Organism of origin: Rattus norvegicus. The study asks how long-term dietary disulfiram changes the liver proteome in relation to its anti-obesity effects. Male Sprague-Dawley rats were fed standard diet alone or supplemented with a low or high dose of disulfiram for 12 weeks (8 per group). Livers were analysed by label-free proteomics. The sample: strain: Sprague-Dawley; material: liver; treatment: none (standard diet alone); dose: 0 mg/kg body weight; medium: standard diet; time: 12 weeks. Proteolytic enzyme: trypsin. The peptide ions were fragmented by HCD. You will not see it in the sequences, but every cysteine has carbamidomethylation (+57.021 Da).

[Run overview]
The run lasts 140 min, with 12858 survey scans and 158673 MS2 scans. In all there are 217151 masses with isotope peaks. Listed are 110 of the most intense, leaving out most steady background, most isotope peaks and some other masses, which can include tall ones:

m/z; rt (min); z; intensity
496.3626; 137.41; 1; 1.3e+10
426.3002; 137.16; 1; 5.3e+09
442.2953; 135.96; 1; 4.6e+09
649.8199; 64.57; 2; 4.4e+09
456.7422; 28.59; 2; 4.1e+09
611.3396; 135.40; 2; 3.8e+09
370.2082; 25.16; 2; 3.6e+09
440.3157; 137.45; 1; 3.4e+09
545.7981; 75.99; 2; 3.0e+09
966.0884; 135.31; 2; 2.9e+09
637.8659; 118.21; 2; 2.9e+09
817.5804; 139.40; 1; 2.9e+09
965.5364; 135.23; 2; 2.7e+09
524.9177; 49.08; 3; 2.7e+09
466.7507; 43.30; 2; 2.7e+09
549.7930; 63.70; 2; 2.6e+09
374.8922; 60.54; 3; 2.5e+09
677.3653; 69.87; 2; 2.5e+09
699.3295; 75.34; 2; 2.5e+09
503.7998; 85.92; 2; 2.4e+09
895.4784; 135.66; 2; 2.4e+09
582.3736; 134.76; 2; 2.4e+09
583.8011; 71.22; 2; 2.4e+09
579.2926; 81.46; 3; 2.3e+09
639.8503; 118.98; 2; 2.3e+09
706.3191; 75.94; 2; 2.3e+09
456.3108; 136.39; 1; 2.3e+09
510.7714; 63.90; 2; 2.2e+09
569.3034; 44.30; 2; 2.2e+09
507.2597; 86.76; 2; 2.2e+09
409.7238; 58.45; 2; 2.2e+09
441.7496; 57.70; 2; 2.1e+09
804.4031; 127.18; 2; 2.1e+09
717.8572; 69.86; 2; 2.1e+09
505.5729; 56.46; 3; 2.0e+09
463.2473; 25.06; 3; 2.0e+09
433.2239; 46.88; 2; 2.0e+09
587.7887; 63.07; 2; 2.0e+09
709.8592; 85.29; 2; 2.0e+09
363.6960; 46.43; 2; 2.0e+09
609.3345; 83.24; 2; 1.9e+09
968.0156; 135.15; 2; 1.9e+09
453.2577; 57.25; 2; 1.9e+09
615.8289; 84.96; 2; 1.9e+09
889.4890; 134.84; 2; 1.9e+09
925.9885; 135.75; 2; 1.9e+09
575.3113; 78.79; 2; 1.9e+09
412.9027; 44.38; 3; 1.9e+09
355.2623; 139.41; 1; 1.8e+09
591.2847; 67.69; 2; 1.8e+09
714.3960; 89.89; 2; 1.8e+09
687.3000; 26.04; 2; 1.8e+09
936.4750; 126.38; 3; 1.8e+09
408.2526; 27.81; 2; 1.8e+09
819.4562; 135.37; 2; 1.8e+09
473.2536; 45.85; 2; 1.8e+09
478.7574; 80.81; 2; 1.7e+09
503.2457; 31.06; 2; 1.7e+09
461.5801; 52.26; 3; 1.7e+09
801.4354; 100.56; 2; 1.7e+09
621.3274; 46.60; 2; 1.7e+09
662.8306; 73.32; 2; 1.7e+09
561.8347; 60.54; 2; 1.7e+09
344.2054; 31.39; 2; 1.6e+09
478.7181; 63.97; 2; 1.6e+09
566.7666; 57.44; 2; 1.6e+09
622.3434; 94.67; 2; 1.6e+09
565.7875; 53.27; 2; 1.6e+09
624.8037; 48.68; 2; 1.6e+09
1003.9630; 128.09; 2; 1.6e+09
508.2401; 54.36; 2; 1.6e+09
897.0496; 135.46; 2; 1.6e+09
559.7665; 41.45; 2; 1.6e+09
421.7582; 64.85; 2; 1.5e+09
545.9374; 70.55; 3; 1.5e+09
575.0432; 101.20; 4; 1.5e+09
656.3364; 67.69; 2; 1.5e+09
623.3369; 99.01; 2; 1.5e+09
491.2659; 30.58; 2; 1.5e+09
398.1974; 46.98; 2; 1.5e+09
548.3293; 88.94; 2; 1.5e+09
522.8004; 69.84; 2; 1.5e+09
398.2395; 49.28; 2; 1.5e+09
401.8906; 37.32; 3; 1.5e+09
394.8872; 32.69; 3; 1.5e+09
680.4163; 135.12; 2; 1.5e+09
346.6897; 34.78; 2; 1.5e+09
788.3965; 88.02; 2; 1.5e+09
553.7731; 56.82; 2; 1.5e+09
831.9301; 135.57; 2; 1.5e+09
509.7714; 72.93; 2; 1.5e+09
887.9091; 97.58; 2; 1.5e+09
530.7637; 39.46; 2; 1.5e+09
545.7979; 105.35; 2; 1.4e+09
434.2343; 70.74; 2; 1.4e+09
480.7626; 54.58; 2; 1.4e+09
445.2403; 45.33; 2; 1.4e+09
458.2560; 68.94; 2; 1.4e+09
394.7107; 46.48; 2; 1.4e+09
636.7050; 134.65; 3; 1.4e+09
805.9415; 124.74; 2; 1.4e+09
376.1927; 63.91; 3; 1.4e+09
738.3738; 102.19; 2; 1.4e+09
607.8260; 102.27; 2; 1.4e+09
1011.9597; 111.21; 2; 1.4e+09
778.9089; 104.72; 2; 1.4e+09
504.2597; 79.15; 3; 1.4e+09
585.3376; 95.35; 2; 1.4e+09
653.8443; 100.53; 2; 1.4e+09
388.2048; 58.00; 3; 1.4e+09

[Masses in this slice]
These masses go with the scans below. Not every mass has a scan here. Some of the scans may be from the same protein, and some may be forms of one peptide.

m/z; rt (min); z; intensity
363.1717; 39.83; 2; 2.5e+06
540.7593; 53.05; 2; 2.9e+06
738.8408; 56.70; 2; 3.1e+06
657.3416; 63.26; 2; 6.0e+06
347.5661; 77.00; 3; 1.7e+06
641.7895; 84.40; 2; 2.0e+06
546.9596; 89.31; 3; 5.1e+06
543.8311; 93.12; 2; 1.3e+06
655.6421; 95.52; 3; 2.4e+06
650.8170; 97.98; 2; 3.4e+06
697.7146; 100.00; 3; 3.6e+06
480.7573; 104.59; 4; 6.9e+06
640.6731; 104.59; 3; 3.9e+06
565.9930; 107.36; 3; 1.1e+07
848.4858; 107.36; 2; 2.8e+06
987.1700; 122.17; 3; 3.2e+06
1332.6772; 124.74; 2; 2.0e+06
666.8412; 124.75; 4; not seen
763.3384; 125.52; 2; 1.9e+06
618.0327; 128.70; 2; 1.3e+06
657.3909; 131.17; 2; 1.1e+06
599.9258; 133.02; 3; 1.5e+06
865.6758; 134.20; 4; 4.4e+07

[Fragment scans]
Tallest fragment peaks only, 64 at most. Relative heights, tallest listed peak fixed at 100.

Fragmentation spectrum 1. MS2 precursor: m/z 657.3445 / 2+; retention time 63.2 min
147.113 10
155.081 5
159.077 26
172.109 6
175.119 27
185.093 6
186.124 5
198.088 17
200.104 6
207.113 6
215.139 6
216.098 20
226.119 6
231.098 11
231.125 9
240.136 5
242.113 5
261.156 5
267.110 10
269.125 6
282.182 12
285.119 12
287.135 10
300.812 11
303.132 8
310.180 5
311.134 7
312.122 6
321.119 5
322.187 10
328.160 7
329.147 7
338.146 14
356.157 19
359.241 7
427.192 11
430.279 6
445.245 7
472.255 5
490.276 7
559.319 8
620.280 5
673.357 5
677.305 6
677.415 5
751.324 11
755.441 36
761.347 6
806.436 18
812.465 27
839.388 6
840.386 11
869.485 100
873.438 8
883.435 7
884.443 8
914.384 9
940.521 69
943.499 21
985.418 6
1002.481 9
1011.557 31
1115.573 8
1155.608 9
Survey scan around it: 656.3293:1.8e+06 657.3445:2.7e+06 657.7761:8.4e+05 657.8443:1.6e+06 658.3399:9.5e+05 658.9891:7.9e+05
Interpreted peaks: 869.485 = y9, 940.521 = y10, 755.441 = y7, 1011.557 = y11, 812.465 = y8, 175.119 = y1, 159.077 = b2, 216.098 = b3, 356.157 = b5-H2O, 198.088 = b3-H2O, 285.119 = b4-H2O, 427.192 = b6-H2O, 287.135 = int. AGSA, 1155.608 = y13, 559.319 = y5, 303.132 = b4, 359.241 = y3, 200.104 = int. AAG, 430.279 = y4, 155.081 = int. GP
What it could be: {"SAGSAAGGPVEAAIR": 0.99}
Source protein: BolA-like protein 1 (Bola1, A0A8I6AAH7)

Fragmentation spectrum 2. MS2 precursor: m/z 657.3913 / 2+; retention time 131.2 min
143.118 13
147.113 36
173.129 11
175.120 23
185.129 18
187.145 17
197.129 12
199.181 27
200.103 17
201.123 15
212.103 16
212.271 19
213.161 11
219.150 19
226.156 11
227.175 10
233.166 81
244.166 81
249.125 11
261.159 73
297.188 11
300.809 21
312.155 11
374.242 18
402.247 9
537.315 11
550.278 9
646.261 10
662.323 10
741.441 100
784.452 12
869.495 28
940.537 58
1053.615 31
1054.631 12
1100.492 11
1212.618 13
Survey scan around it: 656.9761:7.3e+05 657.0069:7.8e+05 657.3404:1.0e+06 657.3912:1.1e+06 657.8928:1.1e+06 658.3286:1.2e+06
Interpreted peaks: 741.441 = b7, 233.166 = a2, 261.159 = b2, 940.537 = y8, 1053.615 = y9, 869.495 = y7, 175.120 = y1, 374.242 = b3, 185.129 = int. IA, 200.103 = int. AQ, 213.161 = int. VL
What it could be: {"IFIAQPAWVLR": 0.85}
Source protein: DnaJ heat shock protein family (Hsp40) member C13 (Dnajc13, A0A8I6AFJ7)

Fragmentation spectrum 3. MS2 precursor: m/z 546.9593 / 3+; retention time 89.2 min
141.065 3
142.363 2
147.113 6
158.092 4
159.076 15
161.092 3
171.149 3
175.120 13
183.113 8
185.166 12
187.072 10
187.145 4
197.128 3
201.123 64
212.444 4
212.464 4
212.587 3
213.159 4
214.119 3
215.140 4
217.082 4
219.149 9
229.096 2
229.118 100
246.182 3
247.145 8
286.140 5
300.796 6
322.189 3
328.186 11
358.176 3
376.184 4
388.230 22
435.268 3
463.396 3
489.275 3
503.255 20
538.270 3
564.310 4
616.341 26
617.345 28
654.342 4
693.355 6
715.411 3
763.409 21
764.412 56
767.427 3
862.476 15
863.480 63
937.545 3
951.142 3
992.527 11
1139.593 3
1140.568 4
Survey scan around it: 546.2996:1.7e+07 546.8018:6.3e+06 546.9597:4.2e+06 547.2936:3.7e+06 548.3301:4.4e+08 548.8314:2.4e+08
Interpreted peaks: 863.480 = b8, 764.412 = y13^2, 175.120 = y1, 158.092 = y1-NH3, 564.310 = y4, 322.189 = y2, 435.268 = y3, 538.270 = b10^2
What it could be: {"[-17.0265]-QAEKRLPGPDELFR": 0.60}
Source protein: Similar to human chromosome 1 open reading frame 52 (C2h1orf52, A0A8I6AL75), if the peptide is right
Apparently also in the isolation window: VEVFLDGGVR, 2+, precursor 545.80. Ions: 229.118 = b2, 328.186 = b3, 388.230 = y4, 503.255 = y5, 616.341 = y6, 763.409 = y7, 862.476 = y8

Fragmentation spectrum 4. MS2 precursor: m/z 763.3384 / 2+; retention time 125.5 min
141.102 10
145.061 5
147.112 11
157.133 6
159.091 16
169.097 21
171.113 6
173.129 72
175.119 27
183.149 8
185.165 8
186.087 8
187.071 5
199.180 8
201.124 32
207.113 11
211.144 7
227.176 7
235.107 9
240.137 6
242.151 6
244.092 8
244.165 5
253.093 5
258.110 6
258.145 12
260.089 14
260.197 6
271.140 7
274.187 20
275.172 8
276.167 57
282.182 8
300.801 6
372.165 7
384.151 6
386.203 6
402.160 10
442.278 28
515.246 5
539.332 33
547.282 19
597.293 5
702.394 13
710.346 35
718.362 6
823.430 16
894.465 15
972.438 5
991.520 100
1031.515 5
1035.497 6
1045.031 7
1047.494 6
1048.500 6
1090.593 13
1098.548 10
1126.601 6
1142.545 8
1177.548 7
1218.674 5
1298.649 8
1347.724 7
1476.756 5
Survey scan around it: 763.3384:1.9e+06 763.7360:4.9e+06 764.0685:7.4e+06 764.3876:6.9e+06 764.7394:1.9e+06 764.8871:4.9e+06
Interpreted peaks: no ion series assigned
What it could be: unidentified
Several fragments fit a peptide of similar m/z: SLGQWLQEEKVPAIYGVDTR, 3+, precursor 763.73. Ions: 175.119 = y1, 201.124 = b2, 258.145 = b3, 276.167 = y2, 386.203 = b4, 547.282 = y5, 710.346 = y6, 823.430 = y7, 894.465 = y8, 991.520 = y9, 1090.593 = y10, 1347.724 = y12

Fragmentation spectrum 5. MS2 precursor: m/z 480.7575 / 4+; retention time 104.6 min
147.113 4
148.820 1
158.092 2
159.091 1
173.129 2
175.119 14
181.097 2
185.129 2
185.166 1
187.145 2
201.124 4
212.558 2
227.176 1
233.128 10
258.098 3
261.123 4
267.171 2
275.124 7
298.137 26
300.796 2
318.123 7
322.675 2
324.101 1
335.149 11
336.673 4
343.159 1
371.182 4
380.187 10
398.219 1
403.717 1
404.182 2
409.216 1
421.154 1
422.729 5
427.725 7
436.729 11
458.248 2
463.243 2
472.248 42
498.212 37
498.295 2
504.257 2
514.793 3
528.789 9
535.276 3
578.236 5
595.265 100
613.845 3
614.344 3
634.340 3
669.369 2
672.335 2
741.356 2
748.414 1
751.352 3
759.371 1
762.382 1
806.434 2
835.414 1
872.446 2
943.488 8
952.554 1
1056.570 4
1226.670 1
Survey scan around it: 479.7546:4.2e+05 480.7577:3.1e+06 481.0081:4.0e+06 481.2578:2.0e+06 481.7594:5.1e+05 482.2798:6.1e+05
Interpreted peaks: 595.265 = y4, 472.248 = b8^2, 498.212 = y3, 298.137 = y4^2, 175.119 = y1, 436.729 = b7^2, 335.149 = y2, 380.187 = b6^2, 233.128 = int. PY-CO, 528.789 = b9^2, 943.488 = b8, 275.124 = b2, 318.123 = y2-NH3, 427.725 = b7-H2O^2, 578.236 = y4-NH3, 371.182 = b6-H2O^2, 261.123 = int. PY, 336.673 = b5^2, 201.124 = int. SL, 1056.570 = b9, 535.276 = b4, 614.344 = b11^2 M+1, 613.845 = b11^2, 751.352 = y6, 872.446 = b7, 672.335 = b5, 173.129 = int. SL-CO, 185.129 = int. LA, 158.092 = y1-NH3, 741.356 = b6-H2O, 404.182 = b3-H2O, 463.243 = b8-H2O^2, 421.154 = int. PYC, 1226.670 = b11, 227.176 = int. LL, 324.101 = int. YC, 409.216 = int. HSLA, 759.371 = b6, 398.219 = int. HFL
What it could be: {"HHFLHSLALLGVPYCR": 0.99}
Source protein: Transmembrane protein 256 (RGD1563438_predicted, A6HFU5)

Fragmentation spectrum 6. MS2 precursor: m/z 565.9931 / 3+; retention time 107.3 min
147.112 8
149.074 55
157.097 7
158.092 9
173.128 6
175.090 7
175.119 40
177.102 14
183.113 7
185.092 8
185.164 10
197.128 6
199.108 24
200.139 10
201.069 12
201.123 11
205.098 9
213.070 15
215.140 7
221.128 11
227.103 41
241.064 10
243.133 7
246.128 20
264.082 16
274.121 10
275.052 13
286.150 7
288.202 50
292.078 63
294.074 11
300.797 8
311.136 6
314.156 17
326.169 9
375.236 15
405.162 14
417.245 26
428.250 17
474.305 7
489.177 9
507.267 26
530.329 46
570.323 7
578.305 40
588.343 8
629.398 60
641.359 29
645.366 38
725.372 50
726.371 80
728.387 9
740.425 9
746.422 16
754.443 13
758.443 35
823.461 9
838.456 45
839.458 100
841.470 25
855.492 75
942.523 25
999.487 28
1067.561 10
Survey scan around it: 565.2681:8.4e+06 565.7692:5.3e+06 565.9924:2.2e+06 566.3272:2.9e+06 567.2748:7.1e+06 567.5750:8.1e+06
Interpreted peaks: 855.492 = y7, 629.398 = y5, 288.202 = y2, 530.329 = y4, 838.456 = y7-NH3, 175.119 = y1, 758.443 = y6, 641.359 = b6, 417.245 = y3, 841.470 = b8, 942.523 = y8, 428.250 = y7^2, 754.443 = b7, 200.139 = b2, 1067.561 = b10, 823.461 = b8-H2O, 740.425 = y6-H2O, 326.169 = int. PEV, 158.092 = y1-NH3, 570.323 = b5, 183.113 = b2-NH3
What it could be: {"AKLEQALSPEVLELR": 0.99}
Source protein: BolA-like protein 1 (Bola1, A0A8I6AAH7)
Apparently also in the isolation window: MCLFAGFQR, 2+, precursor 565.27. Ions: 292.078 = b2, 405.162 = b3, 507.267 = y4, 578.305 = y5, 725.372 = y6

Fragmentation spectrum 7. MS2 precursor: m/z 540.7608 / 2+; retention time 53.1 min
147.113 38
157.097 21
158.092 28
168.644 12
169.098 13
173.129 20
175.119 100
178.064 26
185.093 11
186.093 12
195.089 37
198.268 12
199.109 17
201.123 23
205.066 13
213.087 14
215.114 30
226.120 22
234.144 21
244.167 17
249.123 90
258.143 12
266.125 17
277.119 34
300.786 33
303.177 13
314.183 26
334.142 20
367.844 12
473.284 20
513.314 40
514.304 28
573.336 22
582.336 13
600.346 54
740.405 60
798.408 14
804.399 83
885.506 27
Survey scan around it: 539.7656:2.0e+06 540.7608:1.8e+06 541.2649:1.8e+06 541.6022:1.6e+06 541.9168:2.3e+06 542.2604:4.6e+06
Interpreted peaks: 175.119 = y1, 249.123 = a2, 804.399 = y7, 740.405 = y7-CH4SO, 600.346 = y5, 513.314 = y4, 277.119 = b2, 158.092 = y1-NH3, 157.097 = int. SP-CO, 334.142 = b3, 205.066 = int. GM[+15.9949], 582.336 = y5-H2O, 303.177 = y2, 185.093 = int. SP
What it could be: {"FEGM[+15.9949]SPLQR": 0.99}
Source protein: BolA-like protein 1 (Bola1, A0A8I6AAH7)

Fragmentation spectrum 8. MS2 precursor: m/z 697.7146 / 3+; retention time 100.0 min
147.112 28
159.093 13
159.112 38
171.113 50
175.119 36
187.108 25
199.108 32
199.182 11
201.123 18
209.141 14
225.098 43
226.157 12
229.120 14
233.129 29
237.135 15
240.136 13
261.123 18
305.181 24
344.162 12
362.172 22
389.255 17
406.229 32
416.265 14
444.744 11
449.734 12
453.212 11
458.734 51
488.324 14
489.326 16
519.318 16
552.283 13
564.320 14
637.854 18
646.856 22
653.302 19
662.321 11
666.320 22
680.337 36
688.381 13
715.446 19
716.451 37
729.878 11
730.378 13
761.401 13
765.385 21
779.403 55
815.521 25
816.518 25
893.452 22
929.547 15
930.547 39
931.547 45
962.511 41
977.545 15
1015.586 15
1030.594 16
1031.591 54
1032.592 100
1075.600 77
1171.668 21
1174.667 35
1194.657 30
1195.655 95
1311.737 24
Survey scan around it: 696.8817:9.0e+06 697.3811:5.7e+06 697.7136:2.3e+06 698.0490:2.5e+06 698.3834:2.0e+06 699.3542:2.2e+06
Interpreted peaks: 1075.600 = y10, 779.403 = b7, 458.734 = b8^2, 225.098 = b2, 962.511 = y9, 680.337 = b6, 1174.667 = y11, 406.229 = y4, 147.112 = y1, 305.181 = y3, 1311.737 = y12, 519.318 = y5, 730.378 = b13^2 M+1, 552.283 = b5, 761.401 = b7-H2O, 449.734 = b8-H2O^2, 662.321 = b6-H2O, 453.212 = b4, 729.878 = b13^2
What it could be: {"HSVEVQVHVLSENILTGTK via the M+1 peak": 0.99}
Source protein: Isoform 1 of Cytosolic acyl coenzyme A thioester hydrolase (Acot7, Q64559-1) (or a close relative)

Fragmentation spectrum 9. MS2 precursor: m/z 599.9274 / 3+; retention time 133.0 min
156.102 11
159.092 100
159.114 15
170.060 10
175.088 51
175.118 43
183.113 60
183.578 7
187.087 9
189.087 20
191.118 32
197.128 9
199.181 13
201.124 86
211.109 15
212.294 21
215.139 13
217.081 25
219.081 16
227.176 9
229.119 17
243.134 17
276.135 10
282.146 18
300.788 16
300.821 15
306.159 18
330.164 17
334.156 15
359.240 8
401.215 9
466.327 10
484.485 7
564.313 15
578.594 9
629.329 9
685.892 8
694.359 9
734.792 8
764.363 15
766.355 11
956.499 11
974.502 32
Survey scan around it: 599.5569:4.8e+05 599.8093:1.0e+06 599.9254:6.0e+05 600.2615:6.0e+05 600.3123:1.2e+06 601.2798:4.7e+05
Interpreted peaks: no ion series assigned
What it could be: unidentified

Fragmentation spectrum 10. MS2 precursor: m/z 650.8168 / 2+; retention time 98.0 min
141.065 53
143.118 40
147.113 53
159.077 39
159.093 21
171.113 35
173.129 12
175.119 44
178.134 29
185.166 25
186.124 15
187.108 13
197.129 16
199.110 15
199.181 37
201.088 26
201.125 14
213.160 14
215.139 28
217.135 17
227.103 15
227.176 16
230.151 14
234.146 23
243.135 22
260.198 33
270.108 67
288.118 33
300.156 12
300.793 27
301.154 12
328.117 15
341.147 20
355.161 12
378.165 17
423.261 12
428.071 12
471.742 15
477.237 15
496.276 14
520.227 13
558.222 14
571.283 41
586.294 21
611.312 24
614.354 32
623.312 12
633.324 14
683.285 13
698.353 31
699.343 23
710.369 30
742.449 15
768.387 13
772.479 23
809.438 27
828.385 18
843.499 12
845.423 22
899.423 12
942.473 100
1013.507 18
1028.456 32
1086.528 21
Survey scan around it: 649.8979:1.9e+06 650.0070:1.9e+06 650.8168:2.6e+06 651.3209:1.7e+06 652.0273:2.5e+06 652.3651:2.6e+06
Interpreted peaks: 942.473 = y8, 270.108 = b3-H2O, 147.113 = y1, 141.065 = b2-H2O, 159.077 = b2, 288.118 = b3, 260.198 = y2, 698.353 = y6, 611.312 = y5, 845.423 = y7, 341.147 = b4-H2O, 828.385 = y7-NH3, 1013.507 = y9, 471.742 = y8^2, 683.285 = int. PFSGMY, 423.261 = y3
What it could be: {"GTEAPFSGMYLK": 0.99}
Source protein: Methionine-R-sulfoxide reductase B2, mitochondrial (Msrb2, Q4FZX5)

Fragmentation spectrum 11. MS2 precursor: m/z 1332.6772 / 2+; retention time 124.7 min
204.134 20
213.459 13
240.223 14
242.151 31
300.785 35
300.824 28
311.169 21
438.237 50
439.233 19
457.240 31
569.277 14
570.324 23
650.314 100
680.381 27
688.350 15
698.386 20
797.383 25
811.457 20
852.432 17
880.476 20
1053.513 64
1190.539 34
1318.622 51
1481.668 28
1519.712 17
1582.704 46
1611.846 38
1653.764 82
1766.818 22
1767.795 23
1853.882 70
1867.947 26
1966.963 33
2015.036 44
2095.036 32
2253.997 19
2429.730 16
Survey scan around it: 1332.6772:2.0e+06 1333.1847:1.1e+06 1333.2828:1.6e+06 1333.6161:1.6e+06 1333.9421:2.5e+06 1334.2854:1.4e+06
Interpreted peaks: 650.314 = y6, 1653.764 = y16, 1853.882 = y18, 1053.513 = y10, 1318.622 = y13, 438.237 = y4, 1582.704 = y15, 2015.036 = b22, 1611.846 = b18, 1190.539 = y11, 1966.963 = y19, 2095.036 = y21, 242.151 = b3, 1481.668 = y14, 680.381 = b9-H2O, 1867.947 = b21, 797.383 = y7, 570.324 = b7, 1766.818 = y17, 698.386 = b9, 204.134 = y2, 880.476 = b11-H2O, 811.457 = b10
What it could be: {"LGALSGAGALSLATYGAHGAQFPDAYGK": 0.99}
Source protein: Transmembrane protein 256 (RGD1563438_predicted, A6HFU5)

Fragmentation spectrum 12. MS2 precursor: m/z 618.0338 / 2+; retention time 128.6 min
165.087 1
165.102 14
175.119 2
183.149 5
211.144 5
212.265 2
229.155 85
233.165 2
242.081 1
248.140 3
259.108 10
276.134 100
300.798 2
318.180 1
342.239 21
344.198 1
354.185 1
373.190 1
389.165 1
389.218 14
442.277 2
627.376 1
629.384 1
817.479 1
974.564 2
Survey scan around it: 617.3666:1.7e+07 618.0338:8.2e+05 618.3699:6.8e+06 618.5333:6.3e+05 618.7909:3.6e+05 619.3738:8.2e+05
Interpreted peaks: no ion series assigned
What it could be: not identified

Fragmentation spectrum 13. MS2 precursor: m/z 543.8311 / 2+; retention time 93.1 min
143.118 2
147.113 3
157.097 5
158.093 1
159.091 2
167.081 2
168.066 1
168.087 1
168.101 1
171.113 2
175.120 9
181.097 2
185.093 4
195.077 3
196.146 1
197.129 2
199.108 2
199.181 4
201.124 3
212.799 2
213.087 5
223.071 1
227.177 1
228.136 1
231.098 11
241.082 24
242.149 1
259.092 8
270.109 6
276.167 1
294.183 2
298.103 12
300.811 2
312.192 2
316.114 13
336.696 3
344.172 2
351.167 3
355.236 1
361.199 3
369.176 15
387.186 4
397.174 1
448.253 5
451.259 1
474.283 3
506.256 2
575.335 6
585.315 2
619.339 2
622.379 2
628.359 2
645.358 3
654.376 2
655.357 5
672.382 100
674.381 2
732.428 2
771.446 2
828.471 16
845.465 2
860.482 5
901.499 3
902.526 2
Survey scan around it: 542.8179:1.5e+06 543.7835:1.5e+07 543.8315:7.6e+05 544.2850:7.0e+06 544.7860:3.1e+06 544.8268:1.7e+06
Interpreted peaks: 175.120 = y1, 860.482 = y7, 199.181 = a2, 619.339 = y5, 506.256 = y4, 732.428 = y6, 355.236 = b3, 227.177 = b2, 158.093 = y1-NH3, 276.167 = y2
What it could be: {"IIQLLTETR": 0.90}
Source protein: Amyloid-beta A4 precursor protein-binding family A member 3 (Apba3, O70248)
Apparently also in the isolation window: EEGVPTLWR, 2+, precursor 543.78. Ions: 259.092 = b2, 316.114 = b3, 361.199 = y2, 474.283 = y3, 575.335 = y4, 672.382 = y5, 828.471 = y7

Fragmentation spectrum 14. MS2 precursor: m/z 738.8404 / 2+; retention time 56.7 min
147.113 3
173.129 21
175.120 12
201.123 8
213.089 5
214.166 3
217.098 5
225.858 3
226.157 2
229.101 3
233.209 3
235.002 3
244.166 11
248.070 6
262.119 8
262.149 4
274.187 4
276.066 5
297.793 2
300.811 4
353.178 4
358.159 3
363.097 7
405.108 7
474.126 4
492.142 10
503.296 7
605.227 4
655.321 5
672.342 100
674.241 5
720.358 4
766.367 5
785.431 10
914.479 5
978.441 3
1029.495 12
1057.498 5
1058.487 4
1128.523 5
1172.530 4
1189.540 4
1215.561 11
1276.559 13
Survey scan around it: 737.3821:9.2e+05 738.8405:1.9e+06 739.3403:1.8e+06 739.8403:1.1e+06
Interpreted peaks: 672.342 = y6, 173.129 = a2, 1276.559 = y11, 175.120 = y1, 1029.495 = y9, 492.142 = int. SCDE, 785.431 = y7, 201.123 = b2, 363.097 = int. SCD, 405.108 = int. CDE, 248.070 = int. SC, 655.321 = y6-NH3, 674.241 = b6-H2O, 914.479 = y8, 276.066 = int. CD, 262.149 = y2, 1189.540 = y10, 358.159 = int. DEI
What it could be: {"SISCDEIPGQQSR": 0.99}
Source protein: Complement factor properdin (Cfp, A0ABZ3NNK5)

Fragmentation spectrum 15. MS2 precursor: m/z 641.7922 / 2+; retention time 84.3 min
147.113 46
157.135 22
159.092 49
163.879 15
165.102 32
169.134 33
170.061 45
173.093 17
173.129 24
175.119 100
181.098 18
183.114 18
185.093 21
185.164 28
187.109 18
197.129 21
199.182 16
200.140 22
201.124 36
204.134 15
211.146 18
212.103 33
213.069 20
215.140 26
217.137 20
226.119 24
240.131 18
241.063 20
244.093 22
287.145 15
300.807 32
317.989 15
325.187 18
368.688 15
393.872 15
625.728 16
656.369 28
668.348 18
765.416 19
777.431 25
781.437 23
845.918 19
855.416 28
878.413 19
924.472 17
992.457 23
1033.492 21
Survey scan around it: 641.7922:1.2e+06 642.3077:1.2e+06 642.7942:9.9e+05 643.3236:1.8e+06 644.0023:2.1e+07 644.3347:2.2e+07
Interpreted peaks: no ion series assigned
What it could be: no peptide assigned

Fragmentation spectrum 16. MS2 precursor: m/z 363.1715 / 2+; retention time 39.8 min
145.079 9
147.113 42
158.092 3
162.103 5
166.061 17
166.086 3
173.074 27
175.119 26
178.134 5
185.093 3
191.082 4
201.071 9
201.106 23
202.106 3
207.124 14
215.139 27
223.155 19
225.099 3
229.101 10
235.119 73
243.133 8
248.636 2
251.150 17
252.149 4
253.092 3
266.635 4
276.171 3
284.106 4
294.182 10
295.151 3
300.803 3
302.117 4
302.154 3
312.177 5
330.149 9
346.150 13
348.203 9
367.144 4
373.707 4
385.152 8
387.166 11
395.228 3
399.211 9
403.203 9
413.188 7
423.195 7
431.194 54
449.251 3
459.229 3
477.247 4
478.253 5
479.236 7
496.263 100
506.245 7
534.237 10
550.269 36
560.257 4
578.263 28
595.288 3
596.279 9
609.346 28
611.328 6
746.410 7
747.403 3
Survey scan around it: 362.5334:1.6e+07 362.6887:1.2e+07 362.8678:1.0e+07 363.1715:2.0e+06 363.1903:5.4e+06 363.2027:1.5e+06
Interpreted peaks: no ion series assigned
What it could be: no peptide assigned

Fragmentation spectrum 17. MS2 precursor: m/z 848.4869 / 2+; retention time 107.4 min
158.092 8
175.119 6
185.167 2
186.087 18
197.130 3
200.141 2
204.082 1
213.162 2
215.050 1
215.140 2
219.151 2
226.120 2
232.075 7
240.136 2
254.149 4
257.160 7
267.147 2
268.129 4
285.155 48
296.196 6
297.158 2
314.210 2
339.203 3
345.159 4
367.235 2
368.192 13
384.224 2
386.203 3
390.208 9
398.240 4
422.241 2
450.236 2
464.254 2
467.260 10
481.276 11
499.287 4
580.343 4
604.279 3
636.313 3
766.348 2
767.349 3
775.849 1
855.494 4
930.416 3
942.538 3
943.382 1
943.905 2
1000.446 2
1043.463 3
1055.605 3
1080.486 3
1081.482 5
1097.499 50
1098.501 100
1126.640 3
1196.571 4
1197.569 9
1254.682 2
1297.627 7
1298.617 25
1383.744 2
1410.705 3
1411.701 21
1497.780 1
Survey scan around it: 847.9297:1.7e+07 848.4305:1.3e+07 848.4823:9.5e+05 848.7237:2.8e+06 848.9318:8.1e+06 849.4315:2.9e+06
The same neutral mass as scan 6, in a different charge state and at about the same time. Shared peaks include that scan's b2, y1, y7 and y8.
Interpreted peaks: 158.092 = y1-NH3, 296.196 = b3-NH3, 175.119 = y1, 855.494 = y7, 942.538 = y8, 1126.640 = y10, 1055.605 = y9, 200.141 = b2, 1254.682 = y11, 1383.744 = y12
What it could be: {"AKLEQALSPEVLELR": 0.90}
Source protein: BolA-like protein 1 (Bola1, A0A8I6AAH7)
Apparently also in the isolation window: NAVITVPAYFNDSQR, 2+, precursor 847.93. Ions: 186.087 = b2, 285.155 = b3, 390.208 = y3, 398.240 = b4, 499.287 = b5, 766.348 = y6, 1000.446 = y8, 1097.499 = y9, 1196.571 = y10, 1410.705 = y12

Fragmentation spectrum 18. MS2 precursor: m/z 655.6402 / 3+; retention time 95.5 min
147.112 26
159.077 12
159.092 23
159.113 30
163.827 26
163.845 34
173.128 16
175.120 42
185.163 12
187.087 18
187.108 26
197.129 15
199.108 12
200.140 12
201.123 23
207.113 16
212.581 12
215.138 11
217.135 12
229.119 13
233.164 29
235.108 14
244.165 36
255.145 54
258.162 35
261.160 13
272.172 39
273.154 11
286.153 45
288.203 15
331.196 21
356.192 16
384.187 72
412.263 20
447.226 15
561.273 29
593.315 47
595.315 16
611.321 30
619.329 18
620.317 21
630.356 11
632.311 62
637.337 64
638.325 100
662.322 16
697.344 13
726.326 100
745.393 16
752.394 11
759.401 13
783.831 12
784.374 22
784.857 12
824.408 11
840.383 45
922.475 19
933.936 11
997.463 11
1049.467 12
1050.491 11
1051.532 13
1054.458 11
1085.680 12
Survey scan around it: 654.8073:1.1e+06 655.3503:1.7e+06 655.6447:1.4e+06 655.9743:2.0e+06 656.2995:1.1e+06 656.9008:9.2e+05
Interpreted peaks: 726.326 = y13^2, 632.311 = y6, 593.315 = b5-H2O, 286.153 = b2, 840.383 = y15^2, 175.120 = y1, 258.162 = a2, 611.321 = b5, 561.273 = y5, 159.092 = Imm-W, 745.393 = y7, 447.226 = y4, 783.831 = y14^2
What it could be: {"VWLDPNETNEIANANSR, carrying a sodium ion in place of a proton (+21.982 Da) at an undetermined site": 0.90}
Source protein: Large ribosomal subunit protein eL19 (Rpl19, P84100)

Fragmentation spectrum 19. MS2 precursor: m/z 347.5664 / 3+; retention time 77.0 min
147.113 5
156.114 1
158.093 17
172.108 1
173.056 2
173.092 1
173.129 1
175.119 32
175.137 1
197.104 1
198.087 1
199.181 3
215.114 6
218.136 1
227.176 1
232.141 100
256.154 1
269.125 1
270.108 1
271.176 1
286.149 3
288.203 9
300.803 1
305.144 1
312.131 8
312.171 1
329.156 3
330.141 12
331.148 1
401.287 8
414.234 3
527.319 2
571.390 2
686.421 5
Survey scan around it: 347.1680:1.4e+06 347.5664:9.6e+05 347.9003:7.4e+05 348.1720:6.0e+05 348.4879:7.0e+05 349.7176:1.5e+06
Interpreted peaks: 175.119 = y1, 158.093 = y1-NH3, 288.203 = y2, 401.287 = y3, 686.421 = y6, 199.181 = a2, 414.234 = int. IKDG, 527.319 = b5, 571.390 = y5, 271.176 = y2-NH3, 227.176 = b2
What it could be: {"LIKDGLIIR": 0.98}
Source protein: Large ribosomal subunit protein eL19 (Rpl19, P84100)

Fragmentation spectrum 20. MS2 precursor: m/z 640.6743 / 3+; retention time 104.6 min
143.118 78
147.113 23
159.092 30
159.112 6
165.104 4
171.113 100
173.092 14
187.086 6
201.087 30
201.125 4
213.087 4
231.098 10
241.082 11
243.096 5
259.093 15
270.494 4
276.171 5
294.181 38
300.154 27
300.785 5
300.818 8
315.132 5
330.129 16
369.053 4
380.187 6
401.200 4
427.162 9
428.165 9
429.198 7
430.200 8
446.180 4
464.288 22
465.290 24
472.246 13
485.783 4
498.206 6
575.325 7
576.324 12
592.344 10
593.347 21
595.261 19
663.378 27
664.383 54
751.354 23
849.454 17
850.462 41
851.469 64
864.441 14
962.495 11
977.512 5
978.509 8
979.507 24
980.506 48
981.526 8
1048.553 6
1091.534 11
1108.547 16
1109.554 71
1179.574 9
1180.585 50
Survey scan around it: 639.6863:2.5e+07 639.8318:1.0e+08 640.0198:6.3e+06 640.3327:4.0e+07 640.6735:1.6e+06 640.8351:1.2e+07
Same neutral mass as scan 5, in a different charge state and at about the same time. Recurring here: scan 5's b6^2, b8^2, y3, y4 and y6.
Interpreted peaks: 663.378 = b12^2, 751.354 = y6, 595.261 = y4, 864.441 = y7, 472.246 = b8^2, 576.324 = b10-H2O^2, 1048.553 = y9, 380.187 = b6^2, 498.206 = y3, 977.512 = y8
What it could be: {"HHFLHSLALLGVPYCR": 0.90}
Source protein: Transmembrane protein 256 (RGD1563438_predicted, A6HFU5)
Apparently also in the isolation window: VAEEWAQGIFK, 2+, precursor 639.33. Ions: 147.113 = y1, 171.113 = b2, 294.181 = y2, 300.154 = b3, 429.198 = b4, 464.288 = y4, 592.344 = y5, 849.454 = y7

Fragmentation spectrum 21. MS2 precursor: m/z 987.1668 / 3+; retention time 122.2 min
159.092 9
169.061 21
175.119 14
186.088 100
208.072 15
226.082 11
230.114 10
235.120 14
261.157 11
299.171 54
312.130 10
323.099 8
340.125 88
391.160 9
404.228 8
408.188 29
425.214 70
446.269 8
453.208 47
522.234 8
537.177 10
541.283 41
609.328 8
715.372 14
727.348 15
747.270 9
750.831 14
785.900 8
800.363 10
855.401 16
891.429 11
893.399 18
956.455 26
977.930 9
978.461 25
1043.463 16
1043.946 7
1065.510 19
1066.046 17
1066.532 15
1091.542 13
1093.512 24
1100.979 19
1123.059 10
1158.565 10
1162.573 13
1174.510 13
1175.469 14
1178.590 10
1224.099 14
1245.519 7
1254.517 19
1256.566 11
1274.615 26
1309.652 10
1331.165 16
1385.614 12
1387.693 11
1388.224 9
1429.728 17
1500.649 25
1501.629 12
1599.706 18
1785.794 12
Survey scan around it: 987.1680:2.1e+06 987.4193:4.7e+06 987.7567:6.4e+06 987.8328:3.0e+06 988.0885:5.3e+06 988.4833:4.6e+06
Interpreted peaks: no ion series assigned
What it could be: not identified
Several fragments fit a peptide of similar m/z: GHSHFVSDVVISSDGQFALSGSWDGTLR, 3+, precursor 987.81. Ions: 175.119 = y1, 446.269 = y4, 891.429 = y8, 978.461 = y9, 1065.510 = b10, 1091.542 = y10, 1178.590 = b11, 1309.652 = y12

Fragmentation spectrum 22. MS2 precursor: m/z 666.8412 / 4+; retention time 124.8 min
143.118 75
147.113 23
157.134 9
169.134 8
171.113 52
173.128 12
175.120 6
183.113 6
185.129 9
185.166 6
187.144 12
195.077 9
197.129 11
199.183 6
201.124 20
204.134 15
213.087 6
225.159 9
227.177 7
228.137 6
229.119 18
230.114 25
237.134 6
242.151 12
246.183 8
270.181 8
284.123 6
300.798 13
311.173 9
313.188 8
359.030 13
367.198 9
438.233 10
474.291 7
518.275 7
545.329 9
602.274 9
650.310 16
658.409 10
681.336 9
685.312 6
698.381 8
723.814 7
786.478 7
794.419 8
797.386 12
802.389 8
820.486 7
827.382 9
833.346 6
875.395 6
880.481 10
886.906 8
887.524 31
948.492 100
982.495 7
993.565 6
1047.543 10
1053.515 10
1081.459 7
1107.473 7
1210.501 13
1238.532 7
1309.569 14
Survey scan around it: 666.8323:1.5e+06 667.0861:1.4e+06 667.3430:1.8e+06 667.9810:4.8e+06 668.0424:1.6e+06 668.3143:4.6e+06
Same neutral mass as scan 11, at another charge and at about the same time. The peaks in common include that scan's b3, b9, y2, y4, y6, y7 and y10.
Interpreted peaks: 143.118 = a2, 171.113 = b2, 147.113 = y1, 650.310 = y6, 204.134 = y2, 797.386 = y7, 242.151 = b3, 438.233 = y4, 1053.515 = y10, 880.481 = b11-H2O, 1047.543 = b23-H2O^2, 827.382 = y16^2, 367.198 = y3, 698.381 = b9, 313.188 = int. AGAL, 993.565 = b12-H2O, 284.123 = int. PDA
What it could be: {"LGALSGAGALSLATYGAHGAQFPDAYGK": 0.90}
Source protein: Transmembrane protein 256 (RGD1563438_predicted, A6HFU5)

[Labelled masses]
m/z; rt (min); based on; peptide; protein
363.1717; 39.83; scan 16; unassigned; -
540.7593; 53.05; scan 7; FEGM[+15.9949]SPLQR; Bola1
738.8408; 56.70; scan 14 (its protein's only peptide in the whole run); SISCDEIPGQQSR; Cfp (rests on one peptide)
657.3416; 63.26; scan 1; SAGSAAGGPVEAAIR; Bola1
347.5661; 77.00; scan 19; LIKDGLIIR; Rpl19
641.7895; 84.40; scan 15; unassigned; -
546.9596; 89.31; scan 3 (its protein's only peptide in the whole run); [-17.0265]-QAEKRLPGPDELFR (uncertain); C2h1orf52, if the peptide is right (rests on one peptide)
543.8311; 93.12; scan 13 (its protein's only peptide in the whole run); IIQLLTETR; Apba3 (rests on one peptide)
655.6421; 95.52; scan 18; VWLDPNETNEIANANSR, carrying a sodium ion in place of a proton (+21.982 Da) at an undetermined site; Rpl19
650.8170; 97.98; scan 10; GTEAPFSGMYLK; Msrb2
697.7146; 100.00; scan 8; HSVEVQVHVLSENILTGTK via the M+1 peak; Acot7 (or a close relative)
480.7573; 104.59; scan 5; HHFLHSLALLGVPYCR; Transmembrane protein 256 (A6HFU5)
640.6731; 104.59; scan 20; HHFLHSLALLGVPYCR; Transmembrane protein 256 (A6HFU5)
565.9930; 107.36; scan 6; AKLEQALSPEVLELR; Bola1
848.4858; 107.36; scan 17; AKLEQALSPEVLELR; Bola1
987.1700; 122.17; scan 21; unassigned; -
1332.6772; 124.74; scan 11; LGALSGAGALSLATYGAHGAQFPDAYGK; Transmembrane protein 256 (A6HFU5)
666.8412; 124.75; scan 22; LGALSGAGALSLATYGAHGAQFPDAYGK; Transmembrane protein 256 (A6HFU5)
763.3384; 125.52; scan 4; unassigned; -
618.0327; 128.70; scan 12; unassigned; -
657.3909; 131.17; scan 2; IFIAQPAWVLR; Dnajc13
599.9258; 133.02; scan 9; unassigned; -
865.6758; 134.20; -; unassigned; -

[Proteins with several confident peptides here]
- Scans 1, 6, 7 and 17: 3 peptides of BolA-like protein 1 (Bola1, A0A8I6AAH7). These scans cover residues 23-52 and 77-85 of its 137 residues.
- Scans 5, 11, 20 and 22: 2 peptides of Transmembrane protein 256 (RGD1563438_predicted, A6HFU5). These scans cover residues 11-38 and 47-62 of its 87 residues.
- Scans 18 and 19: 2 peptides of Large ribosomal subunit protein eL19 (Rpl19, P84100). These scans cover residues 22-38 and 44-52 of its 196 residues.